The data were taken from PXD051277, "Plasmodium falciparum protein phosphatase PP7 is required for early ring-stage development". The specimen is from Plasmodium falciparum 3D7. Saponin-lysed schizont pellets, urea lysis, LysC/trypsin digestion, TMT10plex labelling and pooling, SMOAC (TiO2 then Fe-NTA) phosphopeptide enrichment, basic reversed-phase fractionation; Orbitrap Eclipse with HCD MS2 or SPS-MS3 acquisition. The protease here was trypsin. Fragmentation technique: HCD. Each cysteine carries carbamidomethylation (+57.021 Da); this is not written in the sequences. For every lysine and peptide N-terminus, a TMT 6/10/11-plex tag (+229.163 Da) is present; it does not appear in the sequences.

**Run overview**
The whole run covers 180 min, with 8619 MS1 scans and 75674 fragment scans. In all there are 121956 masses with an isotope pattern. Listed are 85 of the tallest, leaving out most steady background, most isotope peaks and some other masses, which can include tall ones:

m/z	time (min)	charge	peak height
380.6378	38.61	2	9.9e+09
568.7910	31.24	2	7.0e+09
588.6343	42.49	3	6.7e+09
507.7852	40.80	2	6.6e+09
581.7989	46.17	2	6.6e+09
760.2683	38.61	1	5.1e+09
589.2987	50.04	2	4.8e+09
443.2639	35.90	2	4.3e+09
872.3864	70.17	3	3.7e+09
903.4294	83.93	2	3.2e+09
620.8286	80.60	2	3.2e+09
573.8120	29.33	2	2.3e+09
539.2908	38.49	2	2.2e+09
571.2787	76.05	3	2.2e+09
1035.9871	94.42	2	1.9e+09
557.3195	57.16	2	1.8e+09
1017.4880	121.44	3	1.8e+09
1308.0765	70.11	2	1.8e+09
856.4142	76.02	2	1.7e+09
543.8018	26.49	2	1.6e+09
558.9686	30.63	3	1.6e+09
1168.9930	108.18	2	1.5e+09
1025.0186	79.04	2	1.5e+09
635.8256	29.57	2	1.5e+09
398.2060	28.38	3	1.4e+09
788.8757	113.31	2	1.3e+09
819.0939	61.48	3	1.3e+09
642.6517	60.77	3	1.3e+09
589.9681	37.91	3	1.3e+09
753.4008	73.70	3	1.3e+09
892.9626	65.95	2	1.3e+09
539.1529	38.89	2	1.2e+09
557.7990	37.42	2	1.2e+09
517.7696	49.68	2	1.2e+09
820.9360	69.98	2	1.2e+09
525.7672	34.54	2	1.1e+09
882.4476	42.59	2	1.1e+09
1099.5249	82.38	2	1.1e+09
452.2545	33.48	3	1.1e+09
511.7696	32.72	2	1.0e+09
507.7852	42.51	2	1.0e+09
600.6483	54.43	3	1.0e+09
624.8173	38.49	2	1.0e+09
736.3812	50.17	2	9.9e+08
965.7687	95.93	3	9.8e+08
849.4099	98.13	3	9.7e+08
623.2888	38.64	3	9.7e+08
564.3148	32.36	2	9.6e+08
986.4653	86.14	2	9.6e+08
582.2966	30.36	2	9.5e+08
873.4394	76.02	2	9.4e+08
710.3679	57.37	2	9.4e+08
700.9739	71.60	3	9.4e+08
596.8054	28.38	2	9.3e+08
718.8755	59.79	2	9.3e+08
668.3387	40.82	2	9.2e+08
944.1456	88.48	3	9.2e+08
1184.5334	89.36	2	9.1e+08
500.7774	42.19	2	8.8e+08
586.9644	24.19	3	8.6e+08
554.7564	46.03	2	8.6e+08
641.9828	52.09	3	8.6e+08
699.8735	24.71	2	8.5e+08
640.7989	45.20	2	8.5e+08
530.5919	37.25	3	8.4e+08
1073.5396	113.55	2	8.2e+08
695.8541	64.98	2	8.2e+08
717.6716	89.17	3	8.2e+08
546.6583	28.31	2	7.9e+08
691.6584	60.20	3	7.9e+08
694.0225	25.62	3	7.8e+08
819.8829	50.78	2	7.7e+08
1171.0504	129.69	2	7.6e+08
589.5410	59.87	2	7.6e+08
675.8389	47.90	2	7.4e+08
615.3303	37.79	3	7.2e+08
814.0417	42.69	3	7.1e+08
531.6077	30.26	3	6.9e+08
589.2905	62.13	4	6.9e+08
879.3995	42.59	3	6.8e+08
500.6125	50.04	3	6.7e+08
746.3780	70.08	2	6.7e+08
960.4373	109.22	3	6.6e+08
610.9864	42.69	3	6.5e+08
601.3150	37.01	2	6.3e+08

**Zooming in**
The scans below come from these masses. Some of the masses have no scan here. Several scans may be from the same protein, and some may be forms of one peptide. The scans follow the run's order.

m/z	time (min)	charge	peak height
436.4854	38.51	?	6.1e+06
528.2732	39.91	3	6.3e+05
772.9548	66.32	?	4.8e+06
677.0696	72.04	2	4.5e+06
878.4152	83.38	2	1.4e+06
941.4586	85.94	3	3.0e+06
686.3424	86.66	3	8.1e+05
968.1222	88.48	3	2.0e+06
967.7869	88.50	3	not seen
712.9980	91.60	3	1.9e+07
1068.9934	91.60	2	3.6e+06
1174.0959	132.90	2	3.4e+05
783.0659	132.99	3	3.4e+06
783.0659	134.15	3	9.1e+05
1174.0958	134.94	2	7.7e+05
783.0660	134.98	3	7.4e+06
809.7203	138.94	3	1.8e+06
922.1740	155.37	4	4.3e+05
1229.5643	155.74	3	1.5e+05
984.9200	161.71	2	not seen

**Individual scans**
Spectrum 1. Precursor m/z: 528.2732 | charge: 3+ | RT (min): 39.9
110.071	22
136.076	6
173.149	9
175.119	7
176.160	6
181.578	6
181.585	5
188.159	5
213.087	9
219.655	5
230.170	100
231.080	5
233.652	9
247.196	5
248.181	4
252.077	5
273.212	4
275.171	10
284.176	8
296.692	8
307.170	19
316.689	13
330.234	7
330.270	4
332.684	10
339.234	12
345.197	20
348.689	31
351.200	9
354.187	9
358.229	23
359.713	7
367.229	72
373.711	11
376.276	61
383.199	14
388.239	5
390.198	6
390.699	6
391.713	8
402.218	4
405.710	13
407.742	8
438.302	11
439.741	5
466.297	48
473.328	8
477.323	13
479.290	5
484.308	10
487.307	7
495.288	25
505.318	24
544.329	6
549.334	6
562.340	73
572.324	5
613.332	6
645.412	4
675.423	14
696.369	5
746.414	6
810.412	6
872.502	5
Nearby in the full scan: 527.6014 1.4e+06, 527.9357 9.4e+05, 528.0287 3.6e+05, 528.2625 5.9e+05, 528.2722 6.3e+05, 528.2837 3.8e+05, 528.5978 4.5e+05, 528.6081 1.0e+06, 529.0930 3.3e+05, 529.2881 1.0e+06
Interpreted peaks: 376.276 (y1 +K), 505.318 (y2 +E), 562.340 (y3 +G), 675.423 (y4 +L), 367.229 (b1 +H), 466.297 (b2 +V), 233.652 (b2^2+), 613.332 (b3 +M[Oxidation]), 307.170 (b3^2+), 487.307 (y2-H2O), 544.329 (y3-H2O), 872.502 (y6-H3PO4), 549.334 (b3-CH4SO), 696.369 (b4-H3PO4), 348.689 (b4-H3PO4^2+), 810.412 (b5-H3PO4), 405.710 (b5-H3PO4^2+), 339.234 (a1), 438.302 (a2), 110.071 (immonium H), 230.170 (whole tag)
Plausible peptides:
- HVM[Oxidation]T[Phospho]NLGEK (confidence 99%)

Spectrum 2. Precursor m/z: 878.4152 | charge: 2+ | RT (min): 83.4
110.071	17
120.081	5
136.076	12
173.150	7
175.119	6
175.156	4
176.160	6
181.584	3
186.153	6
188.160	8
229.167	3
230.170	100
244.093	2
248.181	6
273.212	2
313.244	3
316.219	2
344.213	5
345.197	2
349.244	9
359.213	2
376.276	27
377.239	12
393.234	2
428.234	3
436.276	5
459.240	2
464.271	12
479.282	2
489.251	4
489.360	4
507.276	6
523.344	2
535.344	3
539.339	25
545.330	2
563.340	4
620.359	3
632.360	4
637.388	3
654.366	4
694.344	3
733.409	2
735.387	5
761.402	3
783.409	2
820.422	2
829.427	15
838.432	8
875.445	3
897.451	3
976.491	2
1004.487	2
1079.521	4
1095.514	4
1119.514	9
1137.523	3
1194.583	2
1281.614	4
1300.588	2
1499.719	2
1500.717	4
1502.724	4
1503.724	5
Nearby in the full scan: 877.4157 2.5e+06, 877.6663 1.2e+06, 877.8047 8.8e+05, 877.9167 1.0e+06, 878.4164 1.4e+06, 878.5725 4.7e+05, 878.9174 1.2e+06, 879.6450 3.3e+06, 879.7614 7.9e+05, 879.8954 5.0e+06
Interpreted peaks: 376.276 (y1 +K), 539.339 (y2 +Y), 654.366 (y3 +D), 783.409 (y4 +E), 897.451 (y5 +N), 377.239 (b1 +F), 464.271 (b2 +S), 563.340 (b3 +V), 1095.514 (y7-H3PO4), 1194.583 (y8-H3PO4), 1281.614 (y9-H3PO4), 545.330 (b3-H2O), 632.360 (b4-H3PO4), 761.402 (b5-H3PO4), 875.445 (b6-H3PO4), 1004.487 (b7-H3PO4), 1119.514 (b8-H3PO4), 349.244 (a1), 436.276 (a2), 535.344 (a3), 829.427 (precursor-H3PO4^2+), 120.081 (immonium F), 136.076 (immonium Y), 230.170 (whole tag)
Plausible peptides:
- FSVS[Phospho]ENEDYK (confidence 99%)

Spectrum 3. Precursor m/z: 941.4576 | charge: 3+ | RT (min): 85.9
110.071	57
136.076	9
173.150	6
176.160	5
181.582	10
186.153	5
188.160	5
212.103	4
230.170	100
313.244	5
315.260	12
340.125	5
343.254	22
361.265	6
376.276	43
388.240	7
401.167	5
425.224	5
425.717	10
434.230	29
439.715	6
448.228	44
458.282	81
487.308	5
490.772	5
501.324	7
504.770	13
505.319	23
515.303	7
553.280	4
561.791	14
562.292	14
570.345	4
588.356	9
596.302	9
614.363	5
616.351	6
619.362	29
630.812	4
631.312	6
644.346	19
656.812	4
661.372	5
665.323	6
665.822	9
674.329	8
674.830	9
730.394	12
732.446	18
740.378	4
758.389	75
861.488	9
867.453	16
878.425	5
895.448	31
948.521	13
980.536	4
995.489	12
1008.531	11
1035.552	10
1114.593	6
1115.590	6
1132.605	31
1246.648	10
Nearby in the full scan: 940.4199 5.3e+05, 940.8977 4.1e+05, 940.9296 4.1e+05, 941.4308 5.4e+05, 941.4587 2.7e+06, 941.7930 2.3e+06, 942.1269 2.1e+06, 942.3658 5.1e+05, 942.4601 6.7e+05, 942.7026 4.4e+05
Interpreted peaks: 376.276 (y1 +K), 505.319 (y2 +E), 619.362 (y3 +N), 732.446 (y4 +L), 861.488 (y5 +E), 948.521 (y6 +S), 1035.552 (y7 +S), 1132.605 (y8 +P), 1246.648 (y9 +N), 343.254 (b1 +L), 458.282 (b2 +N[Deamidated]), 515.303 (b3 +G), 644.346 (b4 +E), 758.389 (b5 +N), 895.448 (b6 +H), 448.228 (b6^2+), 1008.531 (b7 +L), 504.770 (b7^2+), 561.791 (b8^2+ +N), 1114.593 (y8-H2O), 740.378 (b5-H2O), 878.425 (b6-NH3), 439.715 (b6-NH3^2+), 553.280 (b8-NH3^2+), 596.302 (b9-H3PO4^2+), 315.260 (a1), 487.308 (a3), 616.351 (a4), 730.394 (a5), 867.453 (a6), 980.536 (a7), 212.103 (internal NP), 401.167 (internal PSSE), 110.071 (immonium H), 230.170 (whole tag), 562.292 (b8^2+ 13C), 1115.590 (y8-H2O 13C)
Plausible peptides:
- LN[Deamidated]GENHLNS[Phospho]SSINPSSELNEK (confidence 90%)

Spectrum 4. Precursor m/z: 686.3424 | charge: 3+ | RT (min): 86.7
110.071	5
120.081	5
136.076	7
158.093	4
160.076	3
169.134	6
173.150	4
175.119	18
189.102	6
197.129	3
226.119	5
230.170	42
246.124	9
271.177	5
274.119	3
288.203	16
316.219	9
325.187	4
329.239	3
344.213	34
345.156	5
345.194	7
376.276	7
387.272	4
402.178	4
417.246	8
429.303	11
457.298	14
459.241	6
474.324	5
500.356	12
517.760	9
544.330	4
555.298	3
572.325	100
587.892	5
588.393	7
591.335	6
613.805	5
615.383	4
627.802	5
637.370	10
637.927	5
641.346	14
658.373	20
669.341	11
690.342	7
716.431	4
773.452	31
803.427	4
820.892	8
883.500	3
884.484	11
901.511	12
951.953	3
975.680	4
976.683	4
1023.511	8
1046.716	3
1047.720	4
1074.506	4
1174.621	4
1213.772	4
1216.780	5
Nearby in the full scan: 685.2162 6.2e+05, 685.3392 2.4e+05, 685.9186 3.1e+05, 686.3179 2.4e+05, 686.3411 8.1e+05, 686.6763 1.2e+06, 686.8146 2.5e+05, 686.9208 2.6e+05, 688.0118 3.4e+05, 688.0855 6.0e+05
Interpreted peaks: 175.119 (y1 +R), 288.203 (y2 +L), 417.246 (y3 +E), 690.342 (y6 +SAD), 803.427 (y7 +I), 1023.511 (y9 +GY), 329.239 (b1 +V), 591.335 (b3 +FD), 517.760 (b7^2+), 627.802 (b9^2+ +GY), 820.892 (b13^2+), 158.093 (y1-NH3), 271.177 (y2-NH3), 1074.506 (b8-NH3), 120.081 (immonium F), 136.076 (immonium Y), 230.170 (whole tag)
Plausible peptides:
- VFDRDGDGYISADELR (confidence 99%)

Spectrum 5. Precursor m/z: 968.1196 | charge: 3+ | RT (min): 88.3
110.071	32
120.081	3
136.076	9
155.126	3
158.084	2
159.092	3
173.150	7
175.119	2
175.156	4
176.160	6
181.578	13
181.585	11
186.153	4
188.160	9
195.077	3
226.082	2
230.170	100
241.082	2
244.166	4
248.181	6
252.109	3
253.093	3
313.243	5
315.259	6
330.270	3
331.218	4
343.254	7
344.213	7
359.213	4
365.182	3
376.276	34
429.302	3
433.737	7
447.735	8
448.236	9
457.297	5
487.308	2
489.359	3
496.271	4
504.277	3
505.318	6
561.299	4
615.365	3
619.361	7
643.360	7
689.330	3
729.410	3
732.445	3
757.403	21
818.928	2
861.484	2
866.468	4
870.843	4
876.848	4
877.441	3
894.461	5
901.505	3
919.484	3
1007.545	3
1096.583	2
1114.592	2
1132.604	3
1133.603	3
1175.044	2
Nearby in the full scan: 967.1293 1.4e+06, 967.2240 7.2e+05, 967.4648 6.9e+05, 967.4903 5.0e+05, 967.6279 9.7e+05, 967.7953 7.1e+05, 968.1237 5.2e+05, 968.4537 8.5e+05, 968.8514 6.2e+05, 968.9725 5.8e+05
Interpreted peaks: 376.276 (y1 +K), 505.318 (y2 +E), 619.361 (y3 +N), 732.445 (y4 +L), 861.484 (y5 +E), 1132.604 (y8 +PSS), 343.254 (b1 +L), 457.297 (b2 +N), 643.360 (b4 +GE), 757.403 (b5 +N), 894.461 (b6 +H), 447.735 (b6^2+), 1007.545 (b7 +L), 504.277 (b7^2+), 561.299 (b8^2+ +N), 487.308 (y2-H2O), 1114.592 (y8-H2O), 877.441 (b6-NH3), 315.259 (a1), 429.302 (a2), 615.365 (a4), 729.410 (a5), 866.468 (a6), 110.071 (immonium H), 230.170 (whole tag), 448.236 (b6^2+ 13C), 1133.603 (y8 13C)
Plausible peptides:
- LNGENHLNSS[Phospho]S[Phospho]INPSSELNEK isolated at M+1 (confidence 35%)
- LNGENHLNS[Phospho]SS[Phospho]INPSSELNEK isolated at M+1 (confidence 25%)
- LNGENHLNS[Phospho]S[Phospho]SINPSSELNEK isolated at M+1 (confidence 25%)
- something unlisted (confidence 15%)
These differ only in where the modification sits.

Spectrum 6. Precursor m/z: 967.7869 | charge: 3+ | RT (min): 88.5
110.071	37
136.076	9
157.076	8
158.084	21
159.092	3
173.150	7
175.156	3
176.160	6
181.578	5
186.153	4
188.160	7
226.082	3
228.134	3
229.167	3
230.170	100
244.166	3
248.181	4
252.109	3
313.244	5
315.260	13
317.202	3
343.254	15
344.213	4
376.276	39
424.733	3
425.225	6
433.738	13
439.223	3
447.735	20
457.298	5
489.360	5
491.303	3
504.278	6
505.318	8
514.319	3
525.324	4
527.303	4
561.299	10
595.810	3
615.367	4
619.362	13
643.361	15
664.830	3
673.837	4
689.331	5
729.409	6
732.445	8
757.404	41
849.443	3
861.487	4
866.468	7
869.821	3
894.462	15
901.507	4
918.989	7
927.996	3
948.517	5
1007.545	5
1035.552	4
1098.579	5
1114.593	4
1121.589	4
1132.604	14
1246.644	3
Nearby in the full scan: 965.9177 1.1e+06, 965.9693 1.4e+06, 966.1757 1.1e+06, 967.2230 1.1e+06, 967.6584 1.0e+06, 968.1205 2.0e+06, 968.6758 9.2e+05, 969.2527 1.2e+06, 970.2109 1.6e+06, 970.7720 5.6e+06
Interpreted peaks: 376.276 (y1 +K), 505.318 (y2 +E), 619.362 (y3 +N), 732.445 (y4 +L), 861.487 (y5 +E), 948.517 (y6 +S), 1035.552 (y7 +S), 1132.604 (y8 +P), 1246.644 (y9 +N), 343.254 (b1 +L), 457.298 (b2 +N), 514.319 (b3 +G), 643.361 (b4 +E), 757.404 (b5 +N), 894.462 (b6 +H), 447.735 (b6^2+), 1007.545 (b7 +L), 504.278 (b7^2+), 1121.589 (b8 +N), 561.299 (b8^2+), 1114.593 (y8-H2O), 439.223 (b6-NH3^2+), 595.810 (b9-H3PO4^2+), 315.260 (a1), 615.367 (a4), 729.409 (a5), 866.468 (a6), 228.134 (internal LN), 252.109 (internal NH), 110.071 (immonium H), 230.170 (whole tag)
Plausible peptides:
- LNGENHLNS[Phospho]S[Phospho]SINPSSELNEK (confidence 50%)
- LNGENHLNS[Phospho]SS[Phospho]INPSSELNEK (confidence 45%)
- LNGENHLNSS[Phospho]S[Phospho]INPSSELNEK (confidence 5%)
These differ only in where the modification sits.

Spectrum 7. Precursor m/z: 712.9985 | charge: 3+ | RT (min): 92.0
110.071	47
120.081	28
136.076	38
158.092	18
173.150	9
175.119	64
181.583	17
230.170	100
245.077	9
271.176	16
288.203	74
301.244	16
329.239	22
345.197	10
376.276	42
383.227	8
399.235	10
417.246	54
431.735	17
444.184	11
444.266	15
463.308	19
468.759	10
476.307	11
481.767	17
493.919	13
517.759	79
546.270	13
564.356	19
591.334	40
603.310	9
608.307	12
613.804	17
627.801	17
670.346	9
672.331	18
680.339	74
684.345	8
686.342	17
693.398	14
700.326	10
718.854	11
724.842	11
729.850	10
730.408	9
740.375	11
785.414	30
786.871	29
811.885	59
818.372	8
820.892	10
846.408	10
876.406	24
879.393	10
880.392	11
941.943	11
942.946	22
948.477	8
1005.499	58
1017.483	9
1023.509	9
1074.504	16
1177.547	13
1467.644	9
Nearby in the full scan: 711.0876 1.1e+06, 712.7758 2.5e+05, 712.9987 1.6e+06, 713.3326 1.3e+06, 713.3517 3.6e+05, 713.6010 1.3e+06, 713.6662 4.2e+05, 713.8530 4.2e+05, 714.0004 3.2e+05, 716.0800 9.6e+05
Compared with scan 4, this peptide measures about 79.97 Da heavier. The peaks in common include scan 4's b1, b3, b7^2+, b9^2+, y1, y2 and y3.
Interpreted peaks: 175.119 (y1 +R), 288.203 (y2 +L), 417.246 (y3 +E), 603.310 (y5 +AD), 329.239 (b1 +V), 476.307 (b2 +F), 591.334 (b3 +D), 431.735 (b5^2+ +RD), 517.759 (b7^2+ +GD), 546.270 (b8^2+ +G), 627.801 (b9^2+ +Y), 684.345 (b10^2+ +I), 158.092 (y1-NH3), 271.176 (y2-NH3), 399.235 (y3-H2O), 672.331 (y6-H3PO4), 785.414 (y7-H3PO4), 948.477 (y8-H3PO4), 1005.499 (y9-H3PO4), 1177.547 (y11-H3PO4), 724.842 (y13-H3PO4^2+), 730.408 (b4-NH3), 1017.483 (b7-NH3), 1074.504 (b8-NH3), 718.854 (b11-H3PO4^2+), 811.885 (b13-H3PO4^2+), 876.406 (b14-H3PO4^2+), 301.244 (a1), 680.339 (precursor-H3PO4^3+), 245.077 (internal DE), 444.184 (internal DRDG), 120.081 (immonium F), 136.076 (immonium Y), 230.170 (whole tag)
Plausible peptides:
- VFDRDGDGYIS[Phospho]ADELR (confidence 99%)

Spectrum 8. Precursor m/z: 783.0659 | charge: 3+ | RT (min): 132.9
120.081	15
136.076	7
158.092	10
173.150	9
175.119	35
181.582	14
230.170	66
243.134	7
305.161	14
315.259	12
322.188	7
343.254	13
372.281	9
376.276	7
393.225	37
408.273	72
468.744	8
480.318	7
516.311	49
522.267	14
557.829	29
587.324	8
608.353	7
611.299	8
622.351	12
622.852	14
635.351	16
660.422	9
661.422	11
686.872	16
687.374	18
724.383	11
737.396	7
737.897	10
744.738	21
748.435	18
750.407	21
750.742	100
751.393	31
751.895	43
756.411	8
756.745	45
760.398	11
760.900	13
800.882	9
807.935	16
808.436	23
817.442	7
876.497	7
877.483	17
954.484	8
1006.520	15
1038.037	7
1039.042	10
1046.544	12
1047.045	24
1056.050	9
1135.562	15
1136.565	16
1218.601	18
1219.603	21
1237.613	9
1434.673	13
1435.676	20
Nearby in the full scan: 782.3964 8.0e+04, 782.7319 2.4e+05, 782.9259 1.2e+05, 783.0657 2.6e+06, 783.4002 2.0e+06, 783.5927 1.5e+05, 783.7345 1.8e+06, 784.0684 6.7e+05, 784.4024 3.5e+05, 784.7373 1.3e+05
Interpreted peaks: 175.119 (y1 +R), 322.188 (y2 +F), 393.225 (y3 +A), 522.267 (y4 +E), 635.351 (y5 +I), 748.435 (y6 +L), 877.483 (y7 +E), 1006.520 (y8 +E), 1135.562 (y9 +E), 343.254 (b1 +L), 408.273 (b3^2+ +KD), 516.311 (b5^2+ +TD), 158.092 (y1-NH3), 305.161 (y2-NH3), 1218.601 (y10-H3PO4), 1434.673 (y12-H3PO4), 557.829 (b6-H3PO4^2+), 622.351 (b7-H3PO4^2+), 686.872 (b8-H3PO4^2+), 751.393 (b9-H3PO4^2+), 807.935 (b10-H3PO4^2+), 315.259 (a1), 750.407 (precursor-H3PO4^3+), 243.134 (internal EL), 120.081 (immonium F), 230.170 (whole tag), 622.852 (b7-H3PO4^2+ 13C), 687.374 (b8-H3PO4^2+ 13C), 751.895 (b9-H3PO4^2+ 13C), 808.436 (b10-H3PO4^2+ 13C), 1136.565 (y9 13C), 1219.603 (y10-H3PO4 13C), 1435.676 (y12-H3PO4 13C)
Plausible peptides:
- LKDTDT[Phospho]EEELIEAFR (confidence 99%)

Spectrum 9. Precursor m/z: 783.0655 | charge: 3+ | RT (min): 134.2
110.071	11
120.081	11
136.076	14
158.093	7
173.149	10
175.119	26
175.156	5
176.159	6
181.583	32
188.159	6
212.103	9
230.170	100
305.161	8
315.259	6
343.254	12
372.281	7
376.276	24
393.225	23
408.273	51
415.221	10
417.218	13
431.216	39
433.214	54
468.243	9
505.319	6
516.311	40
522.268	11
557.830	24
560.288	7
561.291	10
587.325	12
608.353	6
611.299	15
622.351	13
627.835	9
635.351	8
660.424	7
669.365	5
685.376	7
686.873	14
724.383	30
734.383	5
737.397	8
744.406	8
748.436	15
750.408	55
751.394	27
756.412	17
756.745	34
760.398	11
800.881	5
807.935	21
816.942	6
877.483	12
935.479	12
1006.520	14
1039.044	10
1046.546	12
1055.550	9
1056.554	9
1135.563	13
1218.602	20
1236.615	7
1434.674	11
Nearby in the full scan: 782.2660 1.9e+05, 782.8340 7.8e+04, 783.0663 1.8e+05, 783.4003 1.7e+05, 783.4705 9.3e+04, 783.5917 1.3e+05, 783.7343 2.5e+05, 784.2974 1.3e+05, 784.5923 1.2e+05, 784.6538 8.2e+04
The same precursor as scan 8. The peaks in common include scan 8's y1, y3, y4, y5, y6, y7, y8 and y9.
Interpreted peaks: 175.119 (y1 +R), 393.225 (y3 +AF), 522.268 (y4 +E), 635.351 (y5 +I), 748.436 (y6 +L), 877.483 (y7 +E), 1006.520 (y8 +E), 1135.563 (y9 +E), 343.254 (b1 +L), 408.273 (b3^2+ +KD), 516.311 (b5^2+ +TD), 158.093 (y1-NH3), 305.161 (y2-NH3), 1218.602 (y10-H3PO4), 1434.674 (y12-H3PO4), 557.830 (b6-H3PO4^2+), 622.351 (b7-H3PO4^2+), 686.873 (b8-H3PO4^2+), 751.394 (b9-H3PO4^2+), 807.935 (b10-H3PO4^2+), 315.259 (a1), 750.408 (precursor-H3PO4^3+), 120.081 (immonium F), 230.170 (whole tag)
Plausible peptides:
- LKDTDT[Phospho]EEELIEAFR (confidence 98%)

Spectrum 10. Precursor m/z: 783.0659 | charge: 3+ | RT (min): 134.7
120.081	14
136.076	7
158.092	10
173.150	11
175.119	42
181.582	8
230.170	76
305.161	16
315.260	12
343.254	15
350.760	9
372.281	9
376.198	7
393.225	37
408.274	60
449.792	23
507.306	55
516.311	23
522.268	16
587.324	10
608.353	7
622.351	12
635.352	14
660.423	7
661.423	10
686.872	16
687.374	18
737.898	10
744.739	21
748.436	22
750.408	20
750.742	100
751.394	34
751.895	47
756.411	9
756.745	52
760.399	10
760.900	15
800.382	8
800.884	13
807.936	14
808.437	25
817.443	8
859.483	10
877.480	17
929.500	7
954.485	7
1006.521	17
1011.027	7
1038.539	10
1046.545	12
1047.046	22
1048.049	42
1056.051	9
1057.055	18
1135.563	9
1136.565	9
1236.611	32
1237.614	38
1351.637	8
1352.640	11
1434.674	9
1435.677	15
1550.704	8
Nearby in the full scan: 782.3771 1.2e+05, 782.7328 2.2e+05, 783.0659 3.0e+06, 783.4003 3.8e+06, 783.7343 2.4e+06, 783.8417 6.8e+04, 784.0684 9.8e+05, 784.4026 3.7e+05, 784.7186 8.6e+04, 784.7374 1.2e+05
Same precursor as scan 8, but 2 min later. A modification may sit on another residue here, which would move the fragments between the two sites. The peaks in common include that scan's y1, y3, y4, y5, y6, y7, y8 and y9.
Interpreted peaks: 175.119 (y1 +R), 393.225 (y3 +AF), 522.268 (y4 +E), 635.352 (y5 +I), 748.436 (y6 +L), 877.480 (y7 +E), 1006.521 (y8 +E), 1135.563 (y9 +E), 1236.611 (y10 +T), 1351.637 (y11 +D), 343.254 (b1 +L), 350.760 (b2^2+ +K), 408.274 (b3^2+ +D), 800.382 (b9^2+), 158.092 (y1-NH3), 305.161 (y2-NH3), 376.198 (y3-NH3), 1434.674 (y12-H3PO4), 449.792 (b4-H3PO4^2+), 507.306 (b5-H3PO4^2+), 622.351 (b7-H3PO4^2+), 686.872 (b8-H3PO4^2+), 751.394 (b9-H3PO4^2+), 807.936 (b10-H3PO4^2+), 315.260 (a1), 750.408 (precursor-H3PO4^3+), 120.081 (immonium F), 230.170 (whole tag), 687.374 (b8-H3PO4^2+ 13C), 751.895 (b9-H3PO4^2+ 13C), 800.884 (b9^2+ 13C), 808.437 (b10-H3PO4^2+ 13C), 1136.565 (y9 13C), 1237.614 (y10 13C), 1352.640 (y11 13C), 1435.677 (y12-H3PO4 13C)
Plausible peptides:
- LKDT[Phospho]DTEEELIEAFR (confidence 99%)

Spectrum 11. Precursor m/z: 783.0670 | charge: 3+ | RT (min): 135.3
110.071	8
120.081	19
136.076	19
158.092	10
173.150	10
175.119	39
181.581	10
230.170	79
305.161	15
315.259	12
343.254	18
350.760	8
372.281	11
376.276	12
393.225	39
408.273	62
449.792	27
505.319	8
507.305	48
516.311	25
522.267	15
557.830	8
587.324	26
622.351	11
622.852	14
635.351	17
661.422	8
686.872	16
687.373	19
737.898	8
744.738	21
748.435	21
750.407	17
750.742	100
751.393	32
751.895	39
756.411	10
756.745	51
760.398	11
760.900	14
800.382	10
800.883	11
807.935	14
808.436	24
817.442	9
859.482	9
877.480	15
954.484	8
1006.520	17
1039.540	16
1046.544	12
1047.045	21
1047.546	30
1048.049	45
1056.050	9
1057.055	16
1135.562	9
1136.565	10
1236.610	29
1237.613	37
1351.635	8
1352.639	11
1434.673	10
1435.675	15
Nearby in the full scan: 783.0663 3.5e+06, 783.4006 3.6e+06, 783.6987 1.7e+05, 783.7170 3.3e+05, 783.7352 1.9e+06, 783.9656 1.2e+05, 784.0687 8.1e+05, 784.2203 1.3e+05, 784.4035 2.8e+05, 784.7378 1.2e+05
Same precursor as scan 8, but 2 min later. A modification may sit on another residue here, which would move the fragments between the two sites. Shared peaks include that scan's y1, y3, y4, y5, y6, y7, y8 and y9.
Interpreted peaks: 175.119 (y1 +R), 393.225 (y3 +AF), 522.267 (y4 +E), 635.351 (y5 +I), 748.435 (y6 +L), 877.480 (y7 +E), 1006.520 (y8 +E), 1135.562 (y9 +E), 1236.610 (y10 +T), 1351.635 (y11 +D), 343.254 (b1 +L), 350.760 (b2^2+ +K), 408.273 (b3^2+ +D), 800.382 (b9^2+), 158.092 (y1-NH3), 305.161 (y2-NH3), 1434.673 (y12-H3PO4), 449.792 (b4-H3PO4^2+), 507.305 (b5-H3PO4^2+), 557.830 (b6-H3PO4^2+), 622.351 (b7-H3PO4^2+), 686.872 (b8-H3PO4^2+), 751.393 (b9-H3PO4^2+), 807.935 (b10-H3PO4^2+), 315.259 (a1), 750.407 (precursor-H3PO4^3+), 120.081 (immonium F), 230.170 (whole tag), 622.852 (b7-H3PO4^2+ 13C), 687.373 (b8-H3PO4^2+ 13C), 751.895 (b9-H3PO4^2+ 13C), 800.883 (b9^2+ 13C), 808.436 (b10-H3PO4^2+ 13C), 1136.565 (y9 13C), 1237.613 (y10 13C), 1352.639 (y11 13C), 1435.675 (y12-H3PO4 13C)
Plausible peptides:
- LKDT[Phospho]DTEEELIEAFR (confidence 99%)

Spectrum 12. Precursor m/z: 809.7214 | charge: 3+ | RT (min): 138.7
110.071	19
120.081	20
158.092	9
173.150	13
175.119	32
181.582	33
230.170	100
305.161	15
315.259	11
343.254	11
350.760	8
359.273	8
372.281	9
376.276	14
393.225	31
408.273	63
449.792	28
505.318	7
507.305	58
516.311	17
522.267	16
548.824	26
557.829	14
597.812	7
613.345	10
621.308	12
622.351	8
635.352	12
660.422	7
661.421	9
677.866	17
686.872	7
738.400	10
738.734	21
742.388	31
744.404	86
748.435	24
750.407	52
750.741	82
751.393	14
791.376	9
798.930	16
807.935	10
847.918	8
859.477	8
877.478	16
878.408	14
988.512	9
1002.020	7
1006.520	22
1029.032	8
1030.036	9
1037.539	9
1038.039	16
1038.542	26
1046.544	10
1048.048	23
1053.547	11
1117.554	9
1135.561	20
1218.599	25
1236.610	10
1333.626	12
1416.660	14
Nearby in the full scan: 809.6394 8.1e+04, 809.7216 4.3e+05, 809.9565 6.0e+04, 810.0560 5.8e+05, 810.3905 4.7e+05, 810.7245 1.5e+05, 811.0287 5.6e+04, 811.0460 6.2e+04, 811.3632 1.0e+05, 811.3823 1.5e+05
Compared with scan 11, this peptide measures about 79.96 Da heavier. Shared peaks include scan 11's y1, y3, y4, y5, y6, y7, y8 and y9.
Interpreted peaks: 175.119 (y1 +R), 393.225 (y3 +AF), 522.267 (y4 +E), 635.352 (y5 +I), 748.435 (y6 +L), 877.478 (y7 +E), 1006.520 (y8 +E), 1135.561 (y9 +E), 343.254 (b1 +L), 350.760 (b2^2+ +K), 408.273 (b3^2+ +D), 158.092 (y1-NH3), 305.161 (y2-NH3), 988.512 (y8-H2O), 1117.554 (y9-H2O), 1218.599 (y10-H3PO4), 1333.626 (y11-H3PO4), 449.792 (b4-H3PO4^2+), 507.305 (b5-H3PO4^2+), 597.812 (b6-H3PO4^2+), 791.376 (b9-H3PO4^2+), 847.918 (b10-H3PO4^2+), 315.259 (a1), 120.081 (immonium F), 230.170 (whole tag)
Plausible peptides:
- LKDT[Phospho]DT[Phospho]EEELIEAFR (confidence 99%)

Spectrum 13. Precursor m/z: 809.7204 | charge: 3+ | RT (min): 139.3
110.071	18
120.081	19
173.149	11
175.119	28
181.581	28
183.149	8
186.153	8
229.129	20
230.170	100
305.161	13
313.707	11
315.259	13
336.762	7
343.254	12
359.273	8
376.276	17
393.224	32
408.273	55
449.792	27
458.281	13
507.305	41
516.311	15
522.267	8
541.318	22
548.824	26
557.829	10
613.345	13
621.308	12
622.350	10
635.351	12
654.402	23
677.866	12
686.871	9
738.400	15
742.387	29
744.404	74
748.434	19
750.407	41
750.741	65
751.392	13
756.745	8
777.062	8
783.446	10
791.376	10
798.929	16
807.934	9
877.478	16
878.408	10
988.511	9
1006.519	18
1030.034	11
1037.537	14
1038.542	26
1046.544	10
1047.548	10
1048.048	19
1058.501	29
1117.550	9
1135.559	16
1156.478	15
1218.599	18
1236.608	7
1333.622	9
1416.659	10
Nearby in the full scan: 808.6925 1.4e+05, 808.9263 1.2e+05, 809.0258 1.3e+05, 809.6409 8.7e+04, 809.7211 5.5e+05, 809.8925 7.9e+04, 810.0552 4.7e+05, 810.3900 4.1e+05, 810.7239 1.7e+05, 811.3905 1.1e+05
Same precursor as scan 12. The peaks in common include that scan's y1, y3, y4, y5, y6, y7, y8 and y9.
Interpreted peaks: 175.119 (y1 +R), 393.224 (y3 +AF), 522.267 (y4 +E), 635.351 (y5 +I), 748.434 (y6 +L), 877.478 (y7 +E), 1006.519 (y8 +E), 1135.559 (y9 +E), 343.254 (b1 +L), 408.273 (b3^2+ +KD), 305.161 (y2-NH3), 988.511 (y8-H2O), 1117.550 (y9-H2O), 1218.599 (y10-H3PO4), 1333.622 (y11-H3PO4), 449.792 (b4-H3PO4^2+), 507.305 (b5-H3PO4^2+), 791.376 (b9-H3PO4^2+), 315.259 (a1), 777.062 (precursor-H3PO4^3+), 120.081 (immonium F), 230.170 (whole tag)
Plausible peptides:
- LKDT[Phospho]DT[Phospho]EEELIEAFR (confidence 99%)

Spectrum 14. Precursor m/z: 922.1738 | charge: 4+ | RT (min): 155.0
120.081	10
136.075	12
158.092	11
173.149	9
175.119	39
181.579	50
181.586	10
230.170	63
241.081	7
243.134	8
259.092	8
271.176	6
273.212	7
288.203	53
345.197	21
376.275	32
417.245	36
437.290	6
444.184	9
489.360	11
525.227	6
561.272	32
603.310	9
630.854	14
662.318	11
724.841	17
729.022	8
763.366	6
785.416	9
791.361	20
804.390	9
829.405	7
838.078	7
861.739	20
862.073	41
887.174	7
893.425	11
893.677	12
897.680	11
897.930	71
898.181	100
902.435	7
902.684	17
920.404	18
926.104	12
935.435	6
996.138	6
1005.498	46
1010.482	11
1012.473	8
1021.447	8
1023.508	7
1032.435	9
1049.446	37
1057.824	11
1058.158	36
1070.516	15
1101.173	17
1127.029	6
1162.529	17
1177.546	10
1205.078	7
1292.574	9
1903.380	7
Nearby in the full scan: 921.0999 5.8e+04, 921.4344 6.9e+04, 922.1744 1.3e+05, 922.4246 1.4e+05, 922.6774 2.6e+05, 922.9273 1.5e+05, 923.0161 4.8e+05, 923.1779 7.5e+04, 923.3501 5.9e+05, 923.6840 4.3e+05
Compared with scan 7, the neutral mass is about 1548.69 Da heavier. The peaks in common include scan 7's y1, y2, y3 and y5.
Interpreted peaks: 175.119 (y1 +R), 288.203 (y2 +L), 417.245 (y3 +E), 603.310 (y5 +AD), 345.197 (b1 +D), 561.272 (b3 +TD), 662.318 (b4 +T), 791.361 (b5 +E), 920.404 (b6 +E), 1049.446 (b7 +E), 1162.529 (b8 +L), 1070.516 (b16^2+), 804.390 (b18^3+ +RD), 861.739 (b20^3+ +GD), 158.092 (y1-NH3), 271.176 (y2-NH3), 785.416 (y7-H3PO4), 1005.498 (y9-H3PO4), 1177.546 (y11-H3PO4), 1292.574 (y12-H3PO4), 724.841 (y13-H3PO4^2+), 763.366 (a5), 1021.447 (a7), 897.680 (precursor-H3PO4^4+), 241.081 (internal EE-H2O), 243.134 (internal EL), 259.092 (internal EE), 444.184 (internal DRDG), 120.081 (immonium F), 136.075 (immonium Y), 230.170 (whole tag), 862.073 (b20^3+ 13C)
Plausible peptides:
- DTDTEEELIEAFRVFDRDGDGYIS[Phospho]ADELR (confidence 99%)

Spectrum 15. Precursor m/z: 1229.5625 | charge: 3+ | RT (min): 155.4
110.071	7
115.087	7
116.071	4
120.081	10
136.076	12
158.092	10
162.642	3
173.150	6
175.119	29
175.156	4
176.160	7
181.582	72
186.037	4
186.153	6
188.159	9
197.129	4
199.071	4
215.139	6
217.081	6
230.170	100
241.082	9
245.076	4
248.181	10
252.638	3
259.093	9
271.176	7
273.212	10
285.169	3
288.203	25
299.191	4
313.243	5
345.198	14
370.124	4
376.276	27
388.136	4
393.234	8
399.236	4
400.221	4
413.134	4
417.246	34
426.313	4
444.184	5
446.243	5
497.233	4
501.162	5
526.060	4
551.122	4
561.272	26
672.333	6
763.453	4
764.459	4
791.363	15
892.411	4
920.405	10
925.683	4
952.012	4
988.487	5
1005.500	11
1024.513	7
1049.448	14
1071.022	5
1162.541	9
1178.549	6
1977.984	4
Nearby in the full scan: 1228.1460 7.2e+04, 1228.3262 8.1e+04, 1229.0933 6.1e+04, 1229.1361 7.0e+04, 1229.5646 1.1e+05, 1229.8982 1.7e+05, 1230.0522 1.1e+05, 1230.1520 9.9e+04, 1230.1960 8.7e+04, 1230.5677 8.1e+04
Interpreted peaks: 175.119 (y1 +R), 288.203 (y2 +L), 417.246 (y3 +E), 345.198 (b1 +D), 446.243 (b2 +T), 561.272 (b3 +D), 791.363 (b5 +TE), 920.405 (b6 +E), 1049.448 (b7 +E), 1162.541 (b8 +L), 158.092 (y1-NH3), 271.176 (y2-NH3), 399.236 (y3-H2O), 400.221 (y3-NH3), 672.333 (y6-H3PO4), 1005.500 (y9-H3PO4), 892.411 (a6), 370.124 (internal EEE-H2O), 388.136 (internal EEE), 444.184 (internal DRDG), 120.081 (immonium F), 136.076 (immonium Y), 230.170 (whole tag)
Plausible peptides:
- DTDTEEELIEAFRVFDRDGDGYIS[Phospho]ADELR isolated at M+1 (confidence 90%)

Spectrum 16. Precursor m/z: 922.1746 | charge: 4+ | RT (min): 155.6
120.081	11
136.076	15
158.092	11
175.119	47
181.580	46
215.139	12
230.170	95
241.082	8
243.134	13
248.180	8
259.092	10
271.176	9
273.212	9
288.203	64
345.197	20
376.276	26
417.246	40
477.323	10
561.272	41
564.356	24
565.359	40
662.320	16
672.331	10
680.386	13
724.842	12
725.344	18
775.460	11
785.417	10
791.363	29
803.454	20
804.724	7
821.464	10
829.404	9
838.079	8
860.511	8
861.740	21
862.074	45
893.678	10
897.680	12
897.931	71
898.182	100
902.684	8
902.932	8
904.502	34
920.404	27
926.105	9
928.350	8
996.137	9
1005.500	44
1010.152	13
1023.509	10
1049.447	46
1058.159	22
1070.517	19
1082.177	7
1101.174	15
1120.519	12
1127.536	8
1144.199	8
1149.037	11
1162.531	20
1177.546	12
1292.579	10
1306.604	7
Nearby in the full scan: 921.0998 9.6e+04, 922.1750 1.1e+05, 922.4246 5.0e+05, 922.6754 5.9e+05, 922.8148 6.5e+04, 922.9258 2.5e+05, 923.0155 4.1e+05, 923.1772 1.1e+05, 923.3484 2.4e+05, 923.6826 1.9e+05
Same precursor as scan 14. Shared peaks include that scan's b6, b7, b8, b16^2+, b20^3+, y1, y2 and y3.
Interpreted peaks: 175.119 (y1 +R), 288.203 (y2 +L), 417.246 (y3 +E), 345.197 (b1 +D), 561.272 (b3 +TD), 662.320 (b4 +T), 791.363 (b5 +E), 920.404 (b6 +E), 1049.447 (b7 +E), 1162.531 (b8 +L), 1070.517 (b16^2+), 861.740 (b20^3+), 158.092 (y1-NH3), 271.176 (y2-NH3), 672.331 (y6-H3PO4), 785.417 (y7-H3PO4), 1005.500 (y9-H3PO4), 1120.519 (y10-H3PO4), 1177.546 (y11-H3PO4), 1292.579 (y12-H3PO4), 724.842 (y13-H3PO4^2+), 897.680 (precursor-H3PO4^4+), 215.139 (internal EL-CO), 241.082 (internal EE-H2O), 243.134 (internal EL), 259.092 (internal EE), 120.081 (immonium F), 136.076 (immonium Y), 230.170 (whole tag), 725.344 (y13-H3PO4^2+ 13C), 862.074 (b20^3+ 13C)
Plausible peptides:
- DTDTEEELIEAFRVFDRDGDGYIS[Phospho]ADELR (confidence 99%)

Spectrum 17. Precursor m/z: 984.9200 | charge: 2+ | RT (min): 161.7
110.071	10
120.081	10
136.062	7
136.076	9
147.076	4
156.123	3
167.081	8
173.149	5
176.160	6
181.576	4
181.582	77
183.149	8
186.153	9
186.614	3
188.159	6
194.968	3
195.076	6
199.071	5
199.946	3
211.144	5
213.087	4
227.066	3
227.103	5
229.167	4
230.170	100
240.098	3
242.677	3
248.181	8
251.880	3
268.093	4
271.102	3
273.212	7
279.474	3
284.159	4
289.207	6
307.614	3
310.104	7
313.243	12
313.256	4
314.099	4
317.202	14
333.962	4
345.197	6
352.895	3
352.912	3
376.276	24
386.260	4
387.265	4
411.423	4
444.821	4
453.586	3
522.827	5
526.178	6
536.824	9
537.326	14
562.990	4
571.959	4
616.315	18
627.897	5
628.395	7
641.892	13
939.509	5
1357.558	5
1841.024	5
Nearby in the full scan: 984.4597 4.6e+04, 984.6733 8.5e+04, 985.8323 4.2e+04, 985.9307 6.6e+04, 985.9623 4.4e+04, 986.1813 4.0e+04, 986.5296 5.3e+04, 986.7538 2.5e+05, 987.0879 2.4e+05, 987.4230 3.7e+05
Interpreted peaks: nothing assigned
Plausible peptides: unknown

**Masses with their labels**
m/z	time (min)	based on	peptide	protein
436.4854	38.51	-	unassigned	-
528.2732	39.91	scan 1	HVM[Oxidation]T[Phospho]NLGEK	CAM
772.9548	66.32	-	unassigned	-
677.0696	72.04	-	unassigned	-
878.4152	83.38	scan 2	FSVS[Phospho]ENEDYK	Uncharacterized protein (A0A5K1K8Z5)
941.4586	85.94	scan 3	LN[Deamidated]GENHLNS[Phospho]SSINPSSELNEK	Uncharacterized protein (A0A5K1K8Z5)
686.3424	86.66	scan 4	VFDRDGDGYISADELR	CAM
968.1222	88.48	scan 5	LNGENHLNSS[Phospho]S[Phospho]INPSSELNEK isolated at M+1 (only a guess)	Uncharacterized protein (A0A5K1K8Z5), if the peptide is right
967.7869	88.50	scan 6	LNGENHLNS[Phospho]S[Phospho]SINPSSELNEK (site uncertain)	Uncharacterized protein (A0A5K1K8Z5)
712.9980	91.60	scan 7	VFDRDGDGYIS[Phospho]ADELR	CAM
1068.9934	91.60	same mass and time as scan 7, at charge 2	VFDRDGDGYIS[Phospho]ADELR	CAM
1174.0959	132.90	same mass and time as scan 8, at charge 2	LKDTDT[Phospho]EEELIEAFR	CAM
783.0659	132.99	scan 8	LKDTDT[Phospho]EEELIEAFR	CAM
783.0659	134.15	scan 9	LKDTDT[Phospho]EEELIEAFR	CAM
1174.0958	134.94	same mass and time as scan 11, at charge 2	LKDT[Phospho]DTEEELIEAFR	CAM
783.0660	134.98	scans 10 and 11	LKDT[Phospho]DTEEELIEAFR	CAM
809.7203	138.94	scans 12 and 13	LKDT[Phospho]DT[Phospho]EEELIEAFR	CAM
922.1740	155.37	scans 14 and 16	DTDTEEELIEAFRVFDRDGDGYIS[Phospho]ADELR	CAM
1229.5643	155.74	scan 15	DTDTEEELIEAFRVFDRDGDGYIS[Phospho]ADELR isolated at M+1	CAM
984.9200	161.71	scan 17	unassigned	-

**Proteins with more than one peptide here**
- Scans 1, 4, 7, 8, 9, 10, 11, 12, 13, 14, 15 and 16: 4 peptides of Calmodulin (CAM, P62203). These scans cover residues 77-116 of its 149 residues.
- Scans 2, 3 and 6: 2 peptides of Uncharacterized protein (PF3D7_1349600, A0A5K1K8Z5). These scans cover residues 54-63 and 203-223 of its 307 residues. Scan 5 may belong here too.